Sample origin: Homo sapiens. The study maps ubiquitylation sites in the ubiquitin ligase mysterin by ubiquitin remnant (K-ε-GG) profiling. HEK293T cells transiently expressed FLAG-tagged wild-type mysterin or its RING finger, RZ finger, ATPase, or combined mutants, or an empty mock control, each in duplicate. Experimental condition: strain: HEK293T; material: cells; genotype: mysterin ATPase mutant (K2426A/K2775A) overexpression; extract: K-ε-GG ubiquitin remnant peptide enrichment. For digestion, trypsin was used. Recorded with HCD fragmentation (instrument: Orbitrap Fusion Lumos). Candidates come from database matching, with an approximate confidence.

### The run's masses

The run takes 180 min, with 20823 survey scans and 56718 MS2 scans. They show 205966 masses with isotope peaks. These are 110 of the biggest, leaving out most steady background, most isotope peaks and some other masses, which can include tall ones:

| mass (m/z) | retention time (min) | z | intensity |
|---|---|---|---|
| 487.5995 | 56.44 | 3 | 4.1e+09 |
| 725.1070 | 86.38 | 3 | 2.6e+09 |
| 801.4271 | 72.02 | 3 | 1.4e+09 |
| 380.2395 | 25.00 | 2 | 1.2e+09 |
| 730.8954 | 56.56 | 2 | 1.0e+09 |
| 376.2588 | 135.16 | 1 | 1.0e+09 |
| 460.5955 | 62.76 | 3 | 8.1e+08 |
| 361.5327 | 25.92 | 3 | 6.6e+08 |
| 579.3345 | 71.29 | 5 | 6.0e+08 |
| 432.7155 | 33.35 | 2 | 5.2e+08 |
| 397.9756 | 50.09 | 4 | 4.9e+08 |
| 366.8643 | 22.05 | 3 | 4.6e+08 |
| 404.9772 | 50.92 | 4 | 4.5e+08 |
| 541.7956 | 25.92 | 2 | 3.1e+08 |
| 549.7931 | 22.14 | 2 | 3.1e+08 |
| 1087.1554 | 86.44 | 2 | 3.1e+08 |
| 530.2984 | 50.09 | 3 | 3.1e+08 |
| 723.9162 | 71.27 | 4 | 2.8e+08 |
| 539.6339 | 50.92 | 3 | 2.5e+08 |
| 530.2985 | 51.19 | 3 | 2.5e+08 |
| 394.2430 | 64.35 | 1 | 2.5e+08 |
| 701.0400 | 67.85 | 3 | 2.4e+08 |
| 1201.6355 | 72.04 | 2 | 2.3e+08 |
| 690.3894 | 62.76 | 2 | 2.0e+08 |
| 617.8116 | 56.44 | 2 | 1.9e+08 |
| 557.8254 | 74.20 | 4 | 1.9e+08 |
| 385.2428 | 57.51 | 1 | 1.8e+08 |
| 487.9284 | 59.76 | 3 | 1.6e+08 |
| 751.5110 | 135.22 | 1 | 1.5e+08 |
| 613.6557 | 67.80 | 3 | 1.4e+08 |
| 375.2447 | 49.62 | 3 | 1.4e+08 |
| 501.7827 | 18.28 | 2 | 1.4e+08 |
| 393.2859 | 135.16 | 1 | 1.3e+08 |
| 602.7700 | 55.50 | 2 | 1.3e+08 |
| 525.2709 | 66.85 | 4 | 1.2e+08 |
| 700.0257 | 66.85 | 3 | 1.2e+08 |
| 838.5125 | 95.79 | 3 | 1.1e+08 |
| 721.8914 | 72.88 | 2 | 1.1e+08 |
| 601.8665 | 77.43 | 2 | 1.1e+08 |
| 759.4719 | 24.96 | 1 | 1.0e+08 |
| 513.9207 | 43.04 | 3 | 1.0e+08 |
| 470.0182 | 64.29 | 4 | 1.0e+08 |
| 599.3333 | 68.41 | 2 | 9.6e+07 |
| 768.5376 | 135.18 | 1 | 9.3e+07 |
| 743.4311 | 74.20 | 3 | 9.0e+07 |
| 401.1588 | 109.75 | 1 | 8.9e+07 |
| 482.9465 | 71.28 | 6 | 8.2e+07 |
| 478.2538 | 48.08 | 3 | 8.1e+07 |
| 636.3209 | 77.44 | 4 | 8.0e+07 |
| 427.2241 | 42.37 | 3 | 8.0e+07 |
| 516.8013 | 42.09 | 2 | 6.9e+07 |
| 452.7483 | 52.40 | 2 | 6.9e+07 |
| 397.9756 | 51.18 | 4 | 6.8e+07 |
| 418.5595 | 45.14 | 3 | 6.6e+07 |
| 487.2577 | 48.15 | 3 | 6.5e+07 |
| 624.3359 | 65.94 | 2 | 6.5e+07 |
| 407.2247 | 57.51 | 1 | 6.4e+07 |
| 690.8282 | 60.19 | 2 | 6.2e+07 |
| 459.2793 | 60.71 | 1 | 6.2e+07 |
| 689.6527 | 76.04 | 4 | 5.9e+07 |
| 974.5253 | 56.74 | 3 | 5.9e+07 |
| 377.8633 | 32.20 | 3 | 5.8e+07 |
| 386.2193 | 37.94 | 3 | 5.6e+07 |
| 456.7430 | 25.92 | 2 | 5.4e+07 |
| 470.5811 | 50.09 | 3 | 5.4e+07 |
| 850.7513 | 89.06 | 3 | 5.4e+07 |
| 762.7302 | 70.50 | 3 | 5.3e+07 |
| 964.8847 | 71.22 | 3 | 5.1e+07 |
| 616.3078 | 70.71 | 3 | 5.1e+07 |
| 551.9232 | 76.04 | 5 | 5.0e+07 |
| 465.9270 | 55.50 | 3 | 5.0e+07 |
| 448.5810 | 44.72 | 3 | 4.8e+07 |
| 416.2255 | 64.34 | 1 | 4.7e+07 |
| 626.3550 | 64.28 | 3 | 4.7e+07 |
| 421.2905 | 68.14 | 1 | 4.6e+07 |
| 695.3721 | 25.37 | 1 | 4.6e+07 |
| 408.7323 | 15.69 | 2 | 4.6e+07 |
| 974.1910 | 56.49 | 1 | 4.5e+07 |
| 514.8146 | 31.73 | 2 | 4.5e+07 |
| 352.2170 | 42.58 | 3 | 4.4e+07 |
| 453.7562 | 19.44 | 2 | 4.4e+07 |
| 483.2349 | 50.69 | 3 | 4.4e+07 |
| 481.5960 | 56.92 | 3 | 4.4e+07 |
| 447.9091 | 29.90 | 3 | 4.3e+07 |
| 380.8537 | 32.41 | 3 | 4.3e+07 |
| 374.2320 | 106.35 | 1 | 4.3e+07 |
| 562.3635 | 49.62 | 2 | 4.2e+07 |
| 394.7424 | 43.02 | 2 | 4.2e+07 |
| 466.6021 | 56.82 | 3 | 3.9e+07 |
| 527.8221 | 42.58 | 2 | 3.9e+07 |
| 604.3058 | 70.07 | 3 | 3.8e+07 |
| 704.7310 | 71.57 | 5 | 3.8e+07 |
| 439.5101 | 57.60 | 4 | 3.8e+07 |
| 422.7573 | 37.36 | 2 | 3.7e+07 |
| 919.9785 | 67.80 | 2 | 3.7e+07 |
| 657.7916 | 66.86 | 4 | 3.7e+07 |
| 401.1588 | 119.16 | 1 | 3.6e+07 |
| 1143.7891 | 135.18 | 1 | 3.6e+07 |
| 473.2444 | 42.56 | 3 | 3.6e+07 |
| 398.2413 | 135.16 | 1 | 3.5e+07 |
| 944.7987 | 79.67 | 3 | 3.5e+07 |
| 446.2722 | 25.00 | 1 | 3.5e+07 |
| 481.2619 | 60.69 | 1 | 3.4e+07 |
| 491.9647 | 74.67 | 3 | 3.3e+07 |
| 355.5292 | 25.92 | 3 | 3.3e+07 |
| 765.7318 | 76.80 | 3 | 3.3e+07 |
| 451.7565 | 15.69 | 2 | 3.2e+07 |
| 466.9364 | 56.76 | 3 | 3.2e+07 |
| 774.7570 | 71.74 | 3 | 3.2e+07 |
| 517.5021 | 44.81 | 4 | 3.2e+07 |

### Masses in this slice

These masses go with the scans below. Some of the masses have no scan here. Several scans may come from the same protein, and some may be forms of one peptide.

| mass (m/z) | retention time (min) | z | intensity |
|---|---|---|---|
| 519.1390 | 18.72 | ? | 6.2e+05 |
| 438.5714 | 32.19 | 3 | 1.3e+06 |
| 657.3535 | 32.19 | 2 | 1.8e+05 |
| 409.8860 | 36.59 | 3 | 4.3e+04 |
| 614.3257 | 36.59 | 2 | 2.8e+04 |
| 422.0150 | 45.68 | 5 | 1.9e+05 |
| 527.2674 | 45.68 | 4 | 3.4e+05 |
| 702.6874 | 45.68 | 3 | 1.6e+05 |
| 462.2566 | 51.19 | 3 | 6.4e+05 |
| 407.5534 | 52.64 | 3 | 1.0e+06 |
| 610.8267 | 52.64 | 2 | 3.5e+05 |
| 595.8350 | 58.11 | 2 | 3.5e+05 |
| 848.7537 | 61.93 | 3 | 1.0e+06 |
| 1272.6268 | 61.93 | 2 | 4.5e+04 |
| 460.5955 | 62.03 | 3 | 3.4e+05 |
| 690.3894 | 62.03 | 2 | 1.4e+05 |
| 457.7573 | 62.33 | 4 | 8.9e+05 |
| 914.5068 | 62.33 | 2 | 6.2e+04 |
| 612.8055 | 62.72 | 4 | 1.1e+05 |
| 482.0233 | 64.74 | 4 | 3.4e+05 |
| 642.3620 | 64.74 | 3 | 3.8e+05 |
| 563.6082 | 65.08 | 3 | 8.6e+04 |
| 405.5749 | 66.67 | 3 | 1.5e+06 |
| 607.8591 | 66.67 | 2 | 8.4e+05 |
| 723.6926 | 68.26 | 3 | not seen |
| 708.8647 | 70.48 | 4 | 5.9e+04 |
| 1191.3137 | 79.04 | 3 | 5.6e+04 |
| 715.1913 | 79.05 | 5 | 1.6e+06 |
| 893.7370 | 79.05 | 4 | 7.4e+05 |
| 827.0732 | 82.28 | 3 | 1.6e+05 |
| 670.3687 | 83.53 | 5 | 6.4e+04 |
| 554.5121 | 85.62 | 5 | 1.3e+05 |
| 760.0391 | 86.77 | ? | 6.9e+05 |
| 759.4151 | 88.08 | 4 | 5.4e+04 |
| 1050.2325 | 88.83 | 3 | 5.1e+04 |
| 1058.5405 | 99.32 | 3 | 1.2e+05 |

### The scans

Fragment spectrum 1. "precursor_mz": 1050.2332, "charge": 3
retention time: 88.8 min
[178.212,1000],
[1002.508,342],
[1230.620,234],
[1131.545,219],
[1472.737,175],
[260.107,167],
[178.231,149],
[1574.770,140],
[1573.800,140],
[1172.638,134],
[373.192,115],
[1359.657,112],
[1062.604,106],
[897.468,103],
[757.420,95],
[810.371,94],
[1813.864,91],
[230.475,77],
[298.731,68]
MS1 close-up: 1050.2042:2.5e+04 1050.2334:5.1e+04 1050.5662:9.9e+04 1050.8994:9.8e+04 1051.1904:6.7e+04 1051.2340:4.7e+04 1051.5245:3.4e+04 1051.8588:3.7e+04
Best hit: MQIFVKTLTGK[+114.0429]TITLEVEPSDTIENVK (confidence 75%); else MQIFVK[+114.0429]TLTGKTITLEVEPSDTIENVK (confidence 15%)
These differ only in where the modification sits.
Fragment assignments for the first candidate: y9 1002.508, y11 1230.620, y10 1131.545, y13 1472.737, b2 260.107, y14 1573.800, b3 373.192, y12 1359.657, b9 1062.604

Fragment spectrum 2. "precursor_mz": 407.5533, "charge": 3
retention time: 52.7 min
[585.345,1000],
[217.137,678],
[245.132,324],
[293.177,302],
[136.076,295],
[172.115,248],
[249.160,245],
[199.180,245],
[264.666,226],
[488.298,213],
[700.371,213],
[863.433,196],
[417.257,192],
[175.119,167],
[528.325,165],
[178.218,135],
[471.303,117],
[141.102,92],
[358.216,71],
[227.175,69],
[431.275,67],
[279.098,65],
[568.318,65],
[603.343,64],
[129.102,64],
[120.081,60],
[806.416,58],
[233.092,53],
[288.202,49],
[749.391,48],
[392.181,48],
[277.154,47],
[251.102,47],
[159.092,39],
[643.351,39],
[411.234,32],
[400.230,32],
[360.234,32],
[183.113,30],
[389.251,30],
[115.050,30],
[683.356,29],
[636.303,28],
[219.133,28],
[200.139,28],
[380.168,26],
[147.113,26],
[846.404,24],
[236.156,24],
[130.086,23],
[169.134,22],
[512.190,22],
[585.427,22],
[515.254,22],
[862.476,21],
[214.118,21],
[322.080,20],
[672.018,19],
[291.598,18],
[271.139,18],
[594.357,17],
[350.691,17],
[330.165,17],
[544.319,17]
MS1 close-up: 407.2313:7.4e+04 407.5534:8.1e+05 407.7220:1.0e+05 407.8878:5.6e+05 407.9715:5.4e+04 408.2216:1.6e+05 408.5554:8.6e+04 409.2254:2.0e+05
Best hit: MLIYDPAK[+114.0429]R (confidence 99%)
Fragment assignments: y4 585.345, a2 217.137, b2 245.132, y4^2 293.177, imm Y 136.076, IY-CO internal 249.160, LI-CO internal 199.180, y3 488.298, y5 700.371, y6 863.433, y2 417.257, y1 175.119, b3 358.216, LI internal 227.175, YD internal 279.098, y4-NH3 568.318, IYD internal 392.181, IY internal 277.154, YD-CO internal 251.102, PAK[+114.0429] internal 411.234, y2-NH3 400.230, b5 636.303, y6-NH3 846.404, b8-NH3^2 515.254, y5^2 350.691

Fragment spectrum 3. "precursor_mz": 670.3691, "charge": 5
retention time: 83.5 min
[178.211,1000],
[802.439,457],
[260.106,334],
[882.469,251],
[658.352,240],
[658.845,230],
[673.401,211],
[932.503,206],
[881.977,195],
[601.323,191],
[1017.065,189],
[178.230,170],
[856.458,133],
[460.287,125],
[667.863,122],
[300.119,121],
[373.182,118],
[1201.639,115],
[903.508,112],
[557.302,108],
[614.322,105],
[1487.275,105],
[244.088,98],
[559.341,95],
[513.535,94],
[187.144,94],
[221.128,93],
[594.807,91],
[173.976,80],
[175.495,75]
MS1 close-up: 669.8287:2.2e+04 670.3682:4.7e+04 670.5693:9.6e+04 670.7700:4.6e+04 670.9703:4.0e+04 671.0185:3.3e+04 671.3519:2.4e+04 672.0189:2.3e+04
Best hit: MQIFVKTLTGKTITLEVEPSDTIENVK[+114.0429]AK (confidence 50%); else MQIFVKTLTGKTITLEVEPSDTIENVKAK[+114.0429] (confidence 5%); else something else (confidence 45%)
These differ only in where the modification sits.
Fragment assignments for the first candidate: y6 802.439, b2 260.106, y11^2 658.352, y5 673.401, b5-H2O 601.323, b18^2 1017.065, y3 460.287, PSD internal 300.119, y9-H2O^2 557.302, b15^3 559.341

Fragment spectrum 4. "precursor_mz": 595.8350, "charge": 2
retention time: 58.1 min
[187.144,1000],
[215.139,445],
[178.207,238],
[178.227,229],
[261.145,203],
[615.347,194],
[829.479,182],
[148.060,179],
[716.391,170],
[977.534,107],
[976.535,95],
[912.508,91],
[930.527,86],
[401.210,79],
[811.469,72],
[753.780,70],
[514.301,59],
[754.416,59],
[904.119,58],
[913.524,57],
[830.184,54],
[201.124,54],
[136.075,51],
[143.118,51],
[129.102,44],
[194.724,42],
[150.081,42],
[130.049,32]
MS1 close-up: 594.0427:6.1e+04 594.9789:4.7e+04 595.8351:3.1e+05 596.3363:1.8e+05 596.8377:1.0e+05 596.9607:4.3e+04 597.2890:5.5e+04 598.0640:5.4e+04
Best hit: TLTGK[+114.0429]TITLE (confidence 99%)
Fragment assignments: a2 187.144, b2 215.139, y2 261.145, b5 615.347, b7 829.479, y1 148.060, b6 716.391, y8 M+1 977.534, y8 976.535, b8-H2O 912.508, b8 930.527, b7-H2O 811.469, LTGK[+114.0429] internal 514.301, y1-H2O 130.049

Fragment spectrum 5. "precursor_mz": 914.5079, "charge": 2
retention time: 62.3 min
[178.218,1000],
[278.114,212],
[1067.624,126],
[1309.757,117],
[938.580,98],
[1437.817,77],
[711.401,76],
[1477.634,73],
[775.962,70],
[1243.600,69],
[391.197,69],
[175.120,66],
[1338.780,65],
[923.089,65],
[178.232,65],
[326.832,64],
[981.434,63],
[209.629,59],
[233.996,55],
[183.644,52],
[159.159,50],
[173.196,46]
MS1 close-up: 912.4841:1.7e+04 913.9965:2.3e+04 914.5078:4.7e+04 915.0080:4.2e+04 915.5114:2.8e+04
Best hit: YNIQK[+114.0429]ESTLHLVLR (confidence 90%)
Fragment assignments: b2 278.114, y9 1067.624, y10 1309.757, y8 938.580, y11 1437.817, y12^2 775.962, b3 391.197, y1 175.120

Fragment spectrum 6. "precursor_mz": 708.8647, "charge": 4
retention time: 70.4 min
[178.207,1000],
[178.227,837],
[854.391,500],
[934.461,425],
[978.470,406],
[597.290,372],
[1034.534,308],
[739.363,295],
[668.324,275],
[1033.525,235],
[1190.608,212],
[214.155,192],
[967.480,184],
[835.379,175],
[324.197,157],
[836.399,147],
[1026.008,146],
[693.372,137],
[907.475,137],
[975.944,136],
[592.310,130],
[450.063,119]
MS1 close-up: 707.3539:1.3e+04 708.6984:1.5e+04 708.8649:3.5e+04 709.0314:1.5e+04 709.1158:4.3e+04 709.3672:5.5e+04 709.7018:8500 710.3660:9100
Best hit: QIVLSK[+114.0429]VDQSLHTNTSLDAASEYAK (confidence 90%)
Fragment assignments: y8 854.391, y5 597.290, y7 739.363, y6 668.324, a2 214.155, y9 967.480, b3-NH3 324.197, y18^2 975.944

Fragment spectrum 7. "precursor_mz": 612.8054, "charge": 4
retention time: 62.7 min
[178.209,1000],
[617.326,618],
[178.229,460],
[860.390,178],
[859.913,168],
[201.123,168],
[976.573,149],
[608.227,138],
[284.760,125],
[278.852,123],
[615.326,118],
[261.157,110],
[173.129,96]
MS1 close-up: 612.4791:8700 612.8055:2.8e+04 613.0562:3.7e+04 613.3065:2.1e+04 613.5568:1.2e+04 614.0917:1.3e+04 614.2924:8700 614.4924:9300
Best hit: ISGK[+114.0429]M[+15.9949]ALNHPYFNDLDNQIK (confidence 60%); else something else (confidence 40%)
Fragment assignments: y5 617.326, b14^2 859.913, b2 201.123, a2 173.129

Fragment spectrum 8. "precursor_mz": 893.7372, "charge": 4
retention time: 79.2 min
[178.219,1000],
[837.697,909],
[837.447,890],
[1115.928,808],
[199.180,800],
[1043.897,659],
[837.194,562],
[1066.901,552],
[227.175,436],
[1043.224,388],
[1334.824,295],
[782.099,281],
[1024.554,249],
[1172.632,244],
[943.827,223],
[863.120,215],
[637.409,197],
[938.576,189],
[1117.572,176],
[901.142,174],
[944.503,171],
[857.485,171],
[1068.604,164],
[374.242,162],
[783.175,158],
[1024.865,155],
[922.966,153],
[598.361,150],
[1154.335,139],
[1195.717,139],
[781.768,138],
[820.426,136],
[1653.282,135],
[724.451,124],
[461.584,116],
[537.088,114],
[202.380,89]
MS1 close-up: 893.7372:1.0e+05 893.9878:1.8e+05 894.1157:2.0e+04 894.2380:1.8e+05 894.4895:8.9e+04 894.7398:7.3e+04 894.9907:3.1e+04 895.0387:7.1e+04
Best hit: LIFAGK[+114.0429]QLEDGRTLSDYNIQKESTLHLVLR (confidence 90%)
Fragment assignments: y28^4 M+2 837.697, y28^4 M+1 837.447, y28^3 1115.928, a2 199.180, y28^4 837.194, y27^3 1066.901, b2 227.175, y26^3 1043.224, y20^3 M+1 782.099, y22^3 863.120, y5 637.409, y8 938.576, y14^2 857.485, b3 374.242, b26^3 1024.865, y10^2 598.361, y10 1195.717, y20^3 781.768

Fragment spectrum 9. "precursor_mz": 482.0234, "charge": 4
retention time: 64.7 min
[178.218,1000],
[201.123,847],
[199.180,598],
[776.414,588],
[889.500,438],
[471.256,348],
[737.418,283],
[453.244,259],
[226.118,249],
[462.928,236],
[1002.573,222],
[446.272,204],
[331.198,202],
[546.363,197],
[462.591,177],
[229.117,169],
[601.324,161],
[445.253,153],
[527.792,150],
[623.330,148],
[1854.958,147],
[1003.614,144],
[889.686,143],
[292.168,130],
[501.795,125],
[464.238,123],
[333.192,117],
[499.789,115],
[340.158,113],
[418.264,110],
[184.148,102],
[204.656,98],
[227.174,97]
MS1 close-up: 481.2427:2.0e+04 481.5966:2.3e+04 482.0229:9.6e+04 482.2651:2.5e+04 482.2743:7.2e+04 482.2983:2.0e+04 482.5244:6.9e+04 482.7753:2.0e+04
Best hit: DLK[+114.0429]PQNLLIDDKGTIK (confidence 99%)
Fragment assignments: a2 201.123, LL-CO internal 199.180, y7 776.414, y8 889.500, b3 471.256, b3-H2O 453.244, PQ internal 226.118, y9 1002.573, y6^2 331.198, y5 546.363, b2 229.117, y8^2 445.253, y9^2 501.795, y4 418.264, LL internal 227.174

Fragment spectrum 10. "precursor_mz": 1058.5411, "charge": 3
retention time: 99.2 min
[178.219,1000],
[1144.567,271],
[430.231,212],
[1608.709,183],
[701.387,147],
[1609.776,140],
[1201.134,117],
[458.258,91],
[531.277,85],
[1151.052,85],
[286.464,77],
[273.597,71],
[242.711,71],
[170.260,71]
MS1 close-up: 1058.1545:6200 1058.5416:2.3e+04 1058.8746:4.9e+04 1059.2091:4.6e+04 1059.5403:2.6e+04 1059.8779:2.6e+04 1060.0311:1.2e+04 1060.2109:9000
Best hit: LSDGIGVMLPQVLK[+114.0429]GMTSESDSIGLTPGEK (confidence 60%); else something else (confidence 40%)
Fragment assignments: y21^2 1144.567, y4 430.231, y7 701.387, y22^2 1201.134, y5 531.277

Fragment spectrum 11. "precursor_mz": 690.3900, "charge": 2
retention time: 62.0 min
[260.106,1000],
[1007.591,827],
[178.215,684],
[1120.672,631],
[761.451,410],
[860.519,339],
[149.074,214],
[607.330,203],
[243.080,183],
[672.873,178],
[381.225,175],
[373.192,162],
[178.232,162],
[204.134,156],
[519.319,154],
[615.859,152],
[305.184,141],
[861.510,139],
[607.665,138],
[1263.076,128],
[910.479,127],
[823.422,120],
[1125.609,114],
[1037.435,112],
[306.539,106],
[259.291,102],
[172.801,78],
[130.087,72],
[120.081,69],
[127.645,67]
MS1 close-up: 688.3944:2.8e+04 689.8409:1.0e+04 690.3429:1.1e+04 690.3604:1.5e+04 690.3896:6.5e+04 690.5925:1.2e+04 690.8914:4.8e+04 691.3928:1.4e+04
Best hit: MQIFVK[+114.0429]TLTGK (confidence 99%)
Fragment assignments: b2 260.106, y8 1007.591, y9 1120.672, y6 761.451, y7 860.519, b2-NH3 243.080, y6^2 381.225, b3 373.192, y2 204.134, y5 519.319, y10-H2O^2 615.859, y3 305.184, y1-NH3 130.087, imm F 120.081

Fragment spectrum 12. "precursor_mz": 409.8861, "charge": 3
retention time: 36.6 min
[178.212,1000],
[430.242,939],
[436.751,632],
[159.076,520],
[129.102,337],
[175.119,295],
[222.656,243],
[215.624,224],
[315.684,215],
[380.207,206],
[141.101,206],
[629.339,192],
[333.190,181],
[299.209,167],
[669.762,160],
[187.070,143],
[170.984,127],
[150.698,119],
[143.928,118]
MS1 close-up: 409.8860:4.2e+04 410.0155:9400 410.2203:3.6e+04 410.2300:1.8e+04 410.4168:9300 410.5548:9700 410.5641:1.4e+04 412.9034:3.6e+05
Best hit: DAGLK[+114.0429]QAPASR (confidence 99%)
Fragment assignments: y4 430.242, a2 159.076, y1 175.119, y4^2 215.624, y6 629.339, y3 333.190, b2 187.070

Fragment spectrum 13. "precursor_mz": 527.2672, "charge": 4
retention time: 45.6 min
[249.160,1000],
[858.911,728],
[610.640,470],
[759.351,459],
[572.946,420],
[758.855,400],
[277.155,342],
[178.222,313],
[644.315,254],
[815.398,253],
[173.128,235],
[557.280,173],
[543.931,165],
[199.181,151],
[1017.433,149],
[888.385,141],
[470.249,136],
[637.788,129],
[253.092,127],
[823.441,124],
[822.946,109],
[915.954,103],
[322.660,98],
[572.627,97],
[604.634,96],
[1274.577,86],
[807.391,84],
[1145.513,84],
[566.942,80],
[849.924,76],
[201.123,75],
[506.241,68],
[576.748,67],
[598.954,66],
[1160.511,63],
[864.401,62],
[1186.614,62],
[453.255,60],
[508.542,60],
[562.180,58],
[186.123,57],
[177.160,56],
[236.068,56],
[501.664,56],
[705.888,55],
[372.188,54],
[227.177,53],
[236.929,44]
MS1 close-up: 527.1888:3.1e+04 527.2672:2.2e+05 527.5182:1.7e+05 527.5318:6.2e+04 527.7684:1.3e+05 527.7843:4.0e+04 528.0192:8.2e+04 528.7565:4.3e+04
Best hit: YLLSLK[+114.0429]EKEEDSSGHTR (confidence 98%)
Fragment assignments: a2 249.160, y14^2 858.911, y15^3 610.640, y7 759.351, y14^3 572.946, y12^2 758.855, b2 277.155, y6 644.315, y13^2 815.398, LS-CO internal 173.128, y5 557.280, y13^3 543.931, LL-CO internal 199.181, y9 1017.433, y8 888.385, y4 470.249, y11^2 637.788, b15^2 915.954, y6^2 322.660, y11 1274.577, y10 1145.513, LS internal 201.123, y12^3 506.241, K[+114.0429]E internal 372.188, LL internal 227.177

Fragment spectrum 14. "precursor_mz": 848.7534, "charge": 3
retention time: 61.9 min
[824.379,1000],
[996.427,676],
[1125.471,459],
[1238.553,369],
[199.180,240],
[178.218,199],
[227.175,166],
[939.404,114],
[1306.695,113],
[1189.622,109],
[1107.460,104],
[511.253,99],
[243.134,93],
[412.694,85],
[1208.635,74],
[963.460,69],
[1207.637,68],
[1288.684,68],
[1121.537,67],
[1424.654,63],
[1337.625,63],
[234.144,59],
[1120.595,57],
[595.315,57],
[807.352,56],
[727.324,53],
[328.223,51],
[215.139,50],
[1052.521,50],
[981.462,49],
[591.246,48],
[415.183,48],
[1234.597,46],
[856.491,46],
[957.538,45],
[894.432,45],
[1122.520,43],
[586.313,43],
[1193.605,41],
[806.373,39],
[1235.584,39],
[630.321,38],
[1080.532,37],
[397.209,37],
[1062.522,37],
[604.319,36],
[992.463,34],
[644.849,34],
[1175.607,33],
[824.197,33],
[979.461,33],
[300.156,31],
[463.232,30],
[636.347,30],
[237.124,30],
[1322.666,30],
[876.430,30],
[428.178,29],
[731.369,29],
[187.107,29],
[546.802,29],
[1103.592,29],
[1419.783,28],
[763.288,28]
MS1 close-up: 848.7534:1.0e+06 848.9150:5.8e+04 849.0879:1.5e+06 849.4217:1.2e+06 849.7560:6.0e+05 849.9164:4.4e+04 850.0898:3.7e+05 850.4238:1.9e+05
Best hit: IITK[+114.0429]GTQTYSVLEGDPSENYSK (confidence 99%)
Fragment assignments: y7 824.379, y9 996.427, y10 1125.471, y11 1238.553, a2 199.180, b2 227.175, y8 939.404, b11 1306.695, b10-H2O 1189.622, y10-H2O 1107.460, y4 511.253, LE internal 243.134, y7^2 412.694, b10 M+1 1208.635, b10 1207.637, b11-H2O 1288.684, y13 1424.654, y12 1337.625, y2 234.144, b9 1120.595, b10-H2O^2 595.315, y7-NH3 807.352, y6 727.324, b3 328.223, IT internal 215.139, LEGD internal 415.183, b7 856.491, b8 957.538, y7-H2O 806.373, y3 397.209, b10^2 604.319, b11-H2O^2 644.849, LEG internal 300.156, PSEN internal 428.178, SV internal 187.107, b12 1419.783

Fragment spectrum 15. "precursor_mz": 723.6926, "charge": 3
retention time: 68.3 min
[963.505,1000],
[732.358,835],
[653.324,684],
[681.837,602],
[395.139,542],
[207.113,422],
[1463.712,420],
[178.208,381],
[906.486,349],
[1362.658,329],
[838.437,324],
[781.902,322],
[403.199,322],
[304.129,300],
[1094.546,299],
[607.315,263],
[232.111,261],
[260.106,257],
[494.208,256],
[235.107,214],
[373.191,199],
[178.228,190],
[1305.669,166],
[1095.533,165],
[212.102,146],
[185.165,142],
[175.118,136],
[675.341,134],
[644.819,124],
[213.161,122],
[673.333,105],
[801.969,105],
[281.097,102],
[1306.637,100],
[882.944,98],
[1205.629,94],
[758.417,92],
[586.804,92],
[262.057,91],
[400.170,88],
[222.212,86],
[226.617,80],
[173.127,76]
Best hit: AYC[+57.0215]VLVTGPNMGGK[+114.0429]STLMR (confidence 99%)
Fragment assignments: y8 963.505, y13^2 732.358, y11^2 653.324, y12^2 681.837, b3 395.139, a2 207.113, y13 1463.712, y7 906.486, y12 1362.658, y15^2 838.437, y14^2 781.902, y9 1094.546, C[+57.0215]V-CO internal 232.111, C[+57.0215]V internal 260.106, b4 494.208, b2 235.107, C[+57.0215]VL internal 373.191, PN internal 212.102, VL-CO internal 185.165, y1 175.118, y11-NH3^2 644.819, VL internal 213.161

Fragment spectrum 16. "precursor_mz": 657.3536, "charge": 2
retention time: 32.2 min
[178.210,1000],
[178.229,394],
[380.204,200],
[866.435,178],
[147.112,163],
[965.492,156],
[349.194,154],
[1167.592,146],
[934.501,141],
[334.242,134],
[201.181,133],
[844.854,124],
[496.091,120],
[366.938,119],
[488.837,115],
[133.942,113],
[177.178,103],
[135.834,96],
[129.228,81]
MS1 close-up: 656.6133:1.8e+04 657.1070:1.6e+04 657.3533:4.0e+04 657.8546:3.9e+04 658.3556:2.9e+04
Best hit: HK[+114.0429]TTGQVVAMK (confidence 90%)
Fragment assignments: b2 380.204, b7 866.435, y1 147.112, y3 349.194, b10 1167.592, y9 934.501

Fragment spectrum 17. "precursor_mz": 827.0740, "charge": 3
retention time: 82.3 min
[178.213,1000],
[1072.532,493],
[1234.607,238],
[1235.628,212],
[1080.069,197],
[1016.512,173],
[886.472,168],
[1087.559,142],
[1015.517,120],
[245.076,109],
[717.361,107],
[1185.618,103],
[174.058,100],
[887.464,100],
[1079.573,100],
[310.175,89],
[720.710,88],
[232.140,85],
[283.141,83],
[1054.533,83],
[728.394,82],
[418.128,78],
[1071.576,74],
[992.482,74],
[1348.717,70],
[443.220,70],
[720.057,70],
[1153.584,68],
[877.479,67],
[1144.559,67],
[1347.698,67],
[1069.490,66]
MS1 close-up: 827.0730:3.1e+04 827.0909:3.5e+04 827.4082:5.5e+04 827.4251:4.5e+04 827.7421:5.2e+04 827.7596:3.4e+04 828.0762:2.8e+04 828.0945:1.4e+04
Best hit: [+42.0106]-MEDYTKIEK[+114.0429]IGEGTYGVVYK (confidence 50%); else [+42.0106]-MEDYTK[+114.0429]IEKIGEGTYGVVYK (confidence 40%)
These differ only in where the modification sits.
Fragment assignments for the first candidate: y10 1072.532, y18-H2O^2 1080.069, y8 886.472, y9 1015.517, y11 1185.618, b1 174.058, y2 310.175, y10-H2O 1054.533, y6 728.394, b3 418.128, y19^2 1153.584

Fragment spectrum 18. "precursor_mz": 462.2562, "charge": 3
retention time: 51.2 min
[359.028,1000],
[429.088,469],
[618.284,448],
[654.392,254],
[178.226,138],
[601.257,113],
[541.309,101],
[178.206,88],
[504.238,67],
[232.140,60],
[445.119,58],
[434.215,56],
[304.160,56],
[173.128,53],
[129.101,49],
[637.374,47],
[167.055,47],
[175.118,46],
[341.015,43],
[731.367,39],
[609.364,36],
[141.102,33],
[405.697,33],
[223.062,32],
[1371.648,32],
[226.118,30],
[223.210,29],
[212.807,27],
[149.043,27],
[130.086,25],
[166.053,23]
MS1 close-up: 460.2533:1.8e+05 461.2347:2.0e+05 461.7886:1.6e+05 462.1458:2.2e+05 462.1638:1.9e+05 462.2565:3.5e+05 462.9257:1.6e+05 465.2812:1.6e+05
Best hit: K[+114.0429]LANLINAEER (confidence 99%)
Fragment assignments: y5 618.284, b5 654.392, y5-NH3 601.257, b4 541.309, y4 504.238, y2 304.160, b5-NH3 637.374, y1 175.118, y6 731.367

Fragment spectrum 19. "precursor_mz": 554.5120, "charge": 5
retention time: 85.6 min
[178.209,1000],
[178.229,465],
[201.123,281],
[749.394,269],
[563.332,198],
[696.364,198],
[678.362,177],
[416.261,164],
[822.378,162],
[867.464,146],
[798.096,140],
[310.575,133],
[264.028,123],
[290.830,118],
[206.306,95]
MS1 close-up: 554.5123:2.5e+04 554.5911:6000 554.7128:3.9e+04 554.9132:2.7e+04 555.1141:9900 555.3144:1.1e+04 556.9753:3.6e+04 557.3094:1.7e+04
Best hit: DLKPQNLLIDDK[+114.0429]GTIKLADFGLAR (confidence 55%); else DLKPQNLLIDDKGTIK[+114.0429]LADFGLAR (confidence 30%)
These differ only in where the modification sits.
Fragment assignments for the first candidate: a2 201.123, y7 749.394, y5 563.332, b6 696.364, y6 678.362, y4 416.261, y15^2 867.464

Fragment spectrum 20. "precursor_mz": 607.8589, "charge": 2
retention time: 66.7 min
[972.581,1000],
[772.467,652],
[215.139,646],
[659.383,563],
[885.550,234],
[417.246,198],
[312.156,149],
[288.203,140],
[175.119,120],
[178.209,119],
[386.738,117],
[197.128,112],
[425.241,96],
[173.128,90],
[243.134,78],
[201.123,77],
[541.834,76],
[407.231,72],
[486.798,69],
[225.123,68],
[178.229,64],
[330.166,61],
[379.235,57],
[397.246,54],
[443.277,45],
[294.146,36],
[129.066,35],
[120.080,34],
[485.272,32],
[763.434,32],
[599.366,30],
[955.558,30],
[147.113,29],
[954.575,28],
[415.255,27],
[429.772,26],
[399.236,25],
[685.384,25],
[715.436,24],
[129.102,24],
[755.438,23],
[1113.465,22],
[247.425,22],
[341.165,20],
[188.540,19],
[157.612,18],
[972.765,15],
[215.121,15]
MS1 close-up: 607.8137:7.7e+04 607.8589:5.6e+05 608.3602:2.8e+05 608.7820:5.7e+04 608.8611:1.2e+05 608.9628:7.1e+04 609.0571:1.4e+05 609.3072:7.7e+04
Best hit: EISLLK[+114.0429]ELR (confidence 99%)
Fragment assignments: y7 972.581, y5 772.467, a2 215.139, y4 659.383, y6 885.550, y3 417.246, b3-H2O 312.156, y2 288.203, y1 175.119, y5^2 386.738, b4-H2O 425.241, IS-CO internal 173.128, b2 243.134, IS internal 201.123, y7^2 486.798, b2-H2O 225.123, b3 330.166, y6^2 443.277, LK[+114.0429]E internal 485.272, y7-NH3 955.558, y7-H2O 954.575, y3-H2O 399.236, y5-NH3 755.438

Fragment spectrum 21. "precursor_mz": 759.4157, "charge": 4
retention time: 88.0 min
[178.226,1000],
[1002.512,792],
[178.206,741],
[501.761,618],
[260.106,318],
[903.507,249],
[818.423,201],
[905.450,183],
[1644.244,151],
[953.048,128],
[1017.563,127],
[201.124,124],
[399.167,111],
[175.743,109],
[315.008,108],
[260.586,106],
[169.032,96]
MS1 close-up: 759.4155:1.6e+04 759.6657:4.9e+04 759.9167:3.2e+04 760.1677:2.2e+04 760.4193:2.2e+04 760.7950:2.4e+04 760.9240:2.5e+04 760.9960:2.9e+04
Best hit: MQIFVKTLTGKTITLEVEPSDTIENVK (confidence 60%); else something else (confidence 40%)
Fragment assignments: y9 1002.512, y9^2 501.761, b2 260.106, y7 818.423, y8 905.450

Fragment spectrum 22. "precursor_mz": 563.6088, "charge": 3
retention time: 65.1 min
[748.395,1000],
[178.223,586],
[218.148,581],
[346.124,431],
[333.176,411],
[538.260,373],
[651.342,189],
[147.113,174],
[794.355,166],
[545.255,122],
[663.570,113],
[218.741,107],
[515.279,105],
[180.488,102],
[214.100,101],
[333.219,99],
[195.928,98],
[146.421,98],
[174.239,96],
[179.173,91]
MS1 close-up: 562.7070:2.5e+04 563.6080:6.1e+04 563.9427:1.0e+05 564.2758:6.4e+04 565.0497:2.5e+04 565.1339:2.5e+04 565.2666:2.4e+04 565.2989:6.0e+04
Best hit: YC[+57.0215]EK[+114.0429]VFPLAEYR (confidence 90%)
Fragment assignments: y6 748.395, y4 538.260, y5 651.342, b5 794.355

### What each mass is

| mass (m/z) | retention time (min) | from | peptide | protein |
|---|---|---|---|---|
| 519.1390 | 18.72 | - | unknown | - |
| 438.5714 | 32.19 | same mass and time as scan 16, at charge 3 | HK[+114.0429]TTGQVVAMK | CDK1 |
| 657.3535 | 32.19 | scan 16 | HK[+114.0429]TTGQVVAMK | CDK1 |
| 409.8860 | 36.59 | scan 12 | DAGLK[+114.0429]QAPASR | SEPTIN9 |
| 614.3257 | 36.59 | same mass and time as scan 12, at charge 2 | DAGLK[+114.0429]QAPASR | SEPTIN9 |
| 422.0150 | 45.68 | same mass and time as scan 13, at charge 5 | YLLSLK[+114.0429]EKEEDSSGHTR | MSH6 |
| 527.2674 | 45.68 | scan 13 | YLLSLK[+114.0429]EKEEDSSGHTR | MSH6 |
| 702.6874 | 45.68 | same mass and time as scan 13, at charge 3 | YLLSLK[+114.0429]EKEEDSSGHTR | MSH6 |
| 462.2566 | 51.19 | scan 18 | K[+114.0429]LANLINAEER | MSH6 |
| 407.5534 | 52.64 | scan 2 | MLIYDPAK[+114.0429]R | CDK1 |
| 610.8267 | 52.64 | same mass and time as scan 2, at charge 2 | MLIYDPAK[+114.0429]R | CDK1 |
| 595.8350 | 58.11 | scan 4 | TLTGK[+114.0429]TITLE | RPS27A (or a close relative) |
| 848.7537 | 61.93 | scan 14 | IITK[+114.0429]GTQTYSVLEGDPSENYSK | MSH6 |
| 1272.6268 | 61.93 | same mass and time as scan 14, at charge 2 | IITK[+114.0429]GTQTYSVLEGDPSENYSK | MSH6 |
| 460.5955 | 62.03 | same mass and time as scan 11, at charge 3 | MQIFVK[+114.0429]TLTGK | RPS27A (or a close relative) |
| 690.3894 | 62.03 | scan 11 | MQIFVK[+114.0429]TLTGK | RPS27A (or a close relative) |
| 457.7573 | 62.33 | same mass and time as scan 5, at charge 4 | YNIQK[+114.0429]ESTLHLVLR | RPS27A (or a close relative) |
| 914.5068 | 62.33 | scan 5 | YNIQK[+114.0429]ESTLHLVLR | RPS27A (or a close relative) |
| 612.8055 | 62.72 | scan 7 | ISGK[+114.0429]M[+15.9949]ALNHPYFNDLDNQIK (uncertain) | CDK1, if the peptide is right |
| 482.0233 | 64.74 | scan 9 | DLK[+114.0429]PQNLLIDDKGTIK | CDK1 |
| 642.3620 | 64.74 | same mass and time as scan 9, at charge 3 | DLK[+114.0429]PQNLLIDDKGTIK | CDK1 |
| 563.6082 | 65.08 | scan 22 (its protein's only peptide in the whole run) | YC[+57.0215]EK[+114.0429]VFPLAEYR | ZBTB33 (rests on one peptide) |
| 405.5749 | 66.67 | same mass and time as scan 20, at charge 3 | EISLLK[+114.0429]ELR | CDK1 |
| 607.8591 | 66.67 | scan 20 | EISLLK[+114.0429]ELR | CDK1 |
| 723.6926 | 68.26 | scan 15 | AYC[+57.0215]VLVTGPNMGGK[+114.0429]STLMR | MSH6 |
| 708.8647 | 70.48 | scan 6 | QIVLSK[+114.0429]VDQSLHTNTSLDAASEYAK | NLN |
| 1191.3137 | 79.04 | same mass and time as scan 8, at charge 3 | LIFAGK[+114.0429]QLEDGRTLSDYNIQKESTLHLVLR | RPS27A (or a close relative) |
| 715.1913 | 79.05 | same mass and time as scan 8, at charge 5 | LIFAGK[+114.0429]QLEDGRTLSDYNIQKESTLHLVLR | RPS27A (or a close relative) |
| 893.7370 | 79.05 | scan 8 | LIFAGK[+114.0429]QLEDGRTLSDYNIQKESTLHLVLR | RPS27A (or a close relative) |
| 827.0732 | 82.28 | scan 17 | [+42.0106]-MEDYTKIEK[+114.0429]IGEGTYGVVYK (site uncertain) | CDK1 |
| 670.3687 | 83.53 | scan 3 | MQIFVKTLTGKTITLEVEPSDTIENVK[+114.0429]AK (uncertain) | RPS27A (or a close relative), if the peptide is right |
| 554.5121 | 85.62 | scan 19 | DLKPQNLLIDDK[+114.0429]GTIKLADFGLAR (site uncertain) | CDK1 |
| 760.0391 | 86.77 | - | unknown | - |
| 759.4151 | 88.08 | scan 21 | MQIFVKTLTGKTITLEVEPSDTIENVK (uncertain) | RPS27A (or a close relative), if the peptide is right |
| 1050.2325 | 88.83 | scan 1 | MQIFVKTLTGK[+114.0429]TITLEVEPSDTIENVK (site uncertain) | RPS27A (or a close relative) |
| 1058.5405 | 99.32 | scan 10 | LSDGIGVMLPQVLK[+114.0429]GMTSESDSIGLTPGEK (uncertain) | MSH6, if the peptide is right |

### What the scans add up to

- Scans 1, 4, 5, 8 and 11: 5 peptides of Ubiquitin-ribosomal protein eS31 fusion protein (RPS27A, P62979). These scans cover residues 1-27 and 43-72 of its 156 residues. Each could also come from a close relative. Scans 3 and 21 may belong here too.
- Scans 2, 9, 16, 17, 19 and 20: 6 peptides of Cyclin-dependent kinase 1 (CDK1, P06493). These scans cover residues 1-20, 23-33, 51-59, 128-151 and 267-275 of its 297 residues. Scan 7 may belong here too.
- Scans 13, 14, 15 and 18: 4 peptides of DNA mismatch repair protein Msh6 (MSH6, P52701). These scans cover residues 516-554, 1014-1024 and 1127-1145 of its 1360 residues. Scan 10 may belong here too.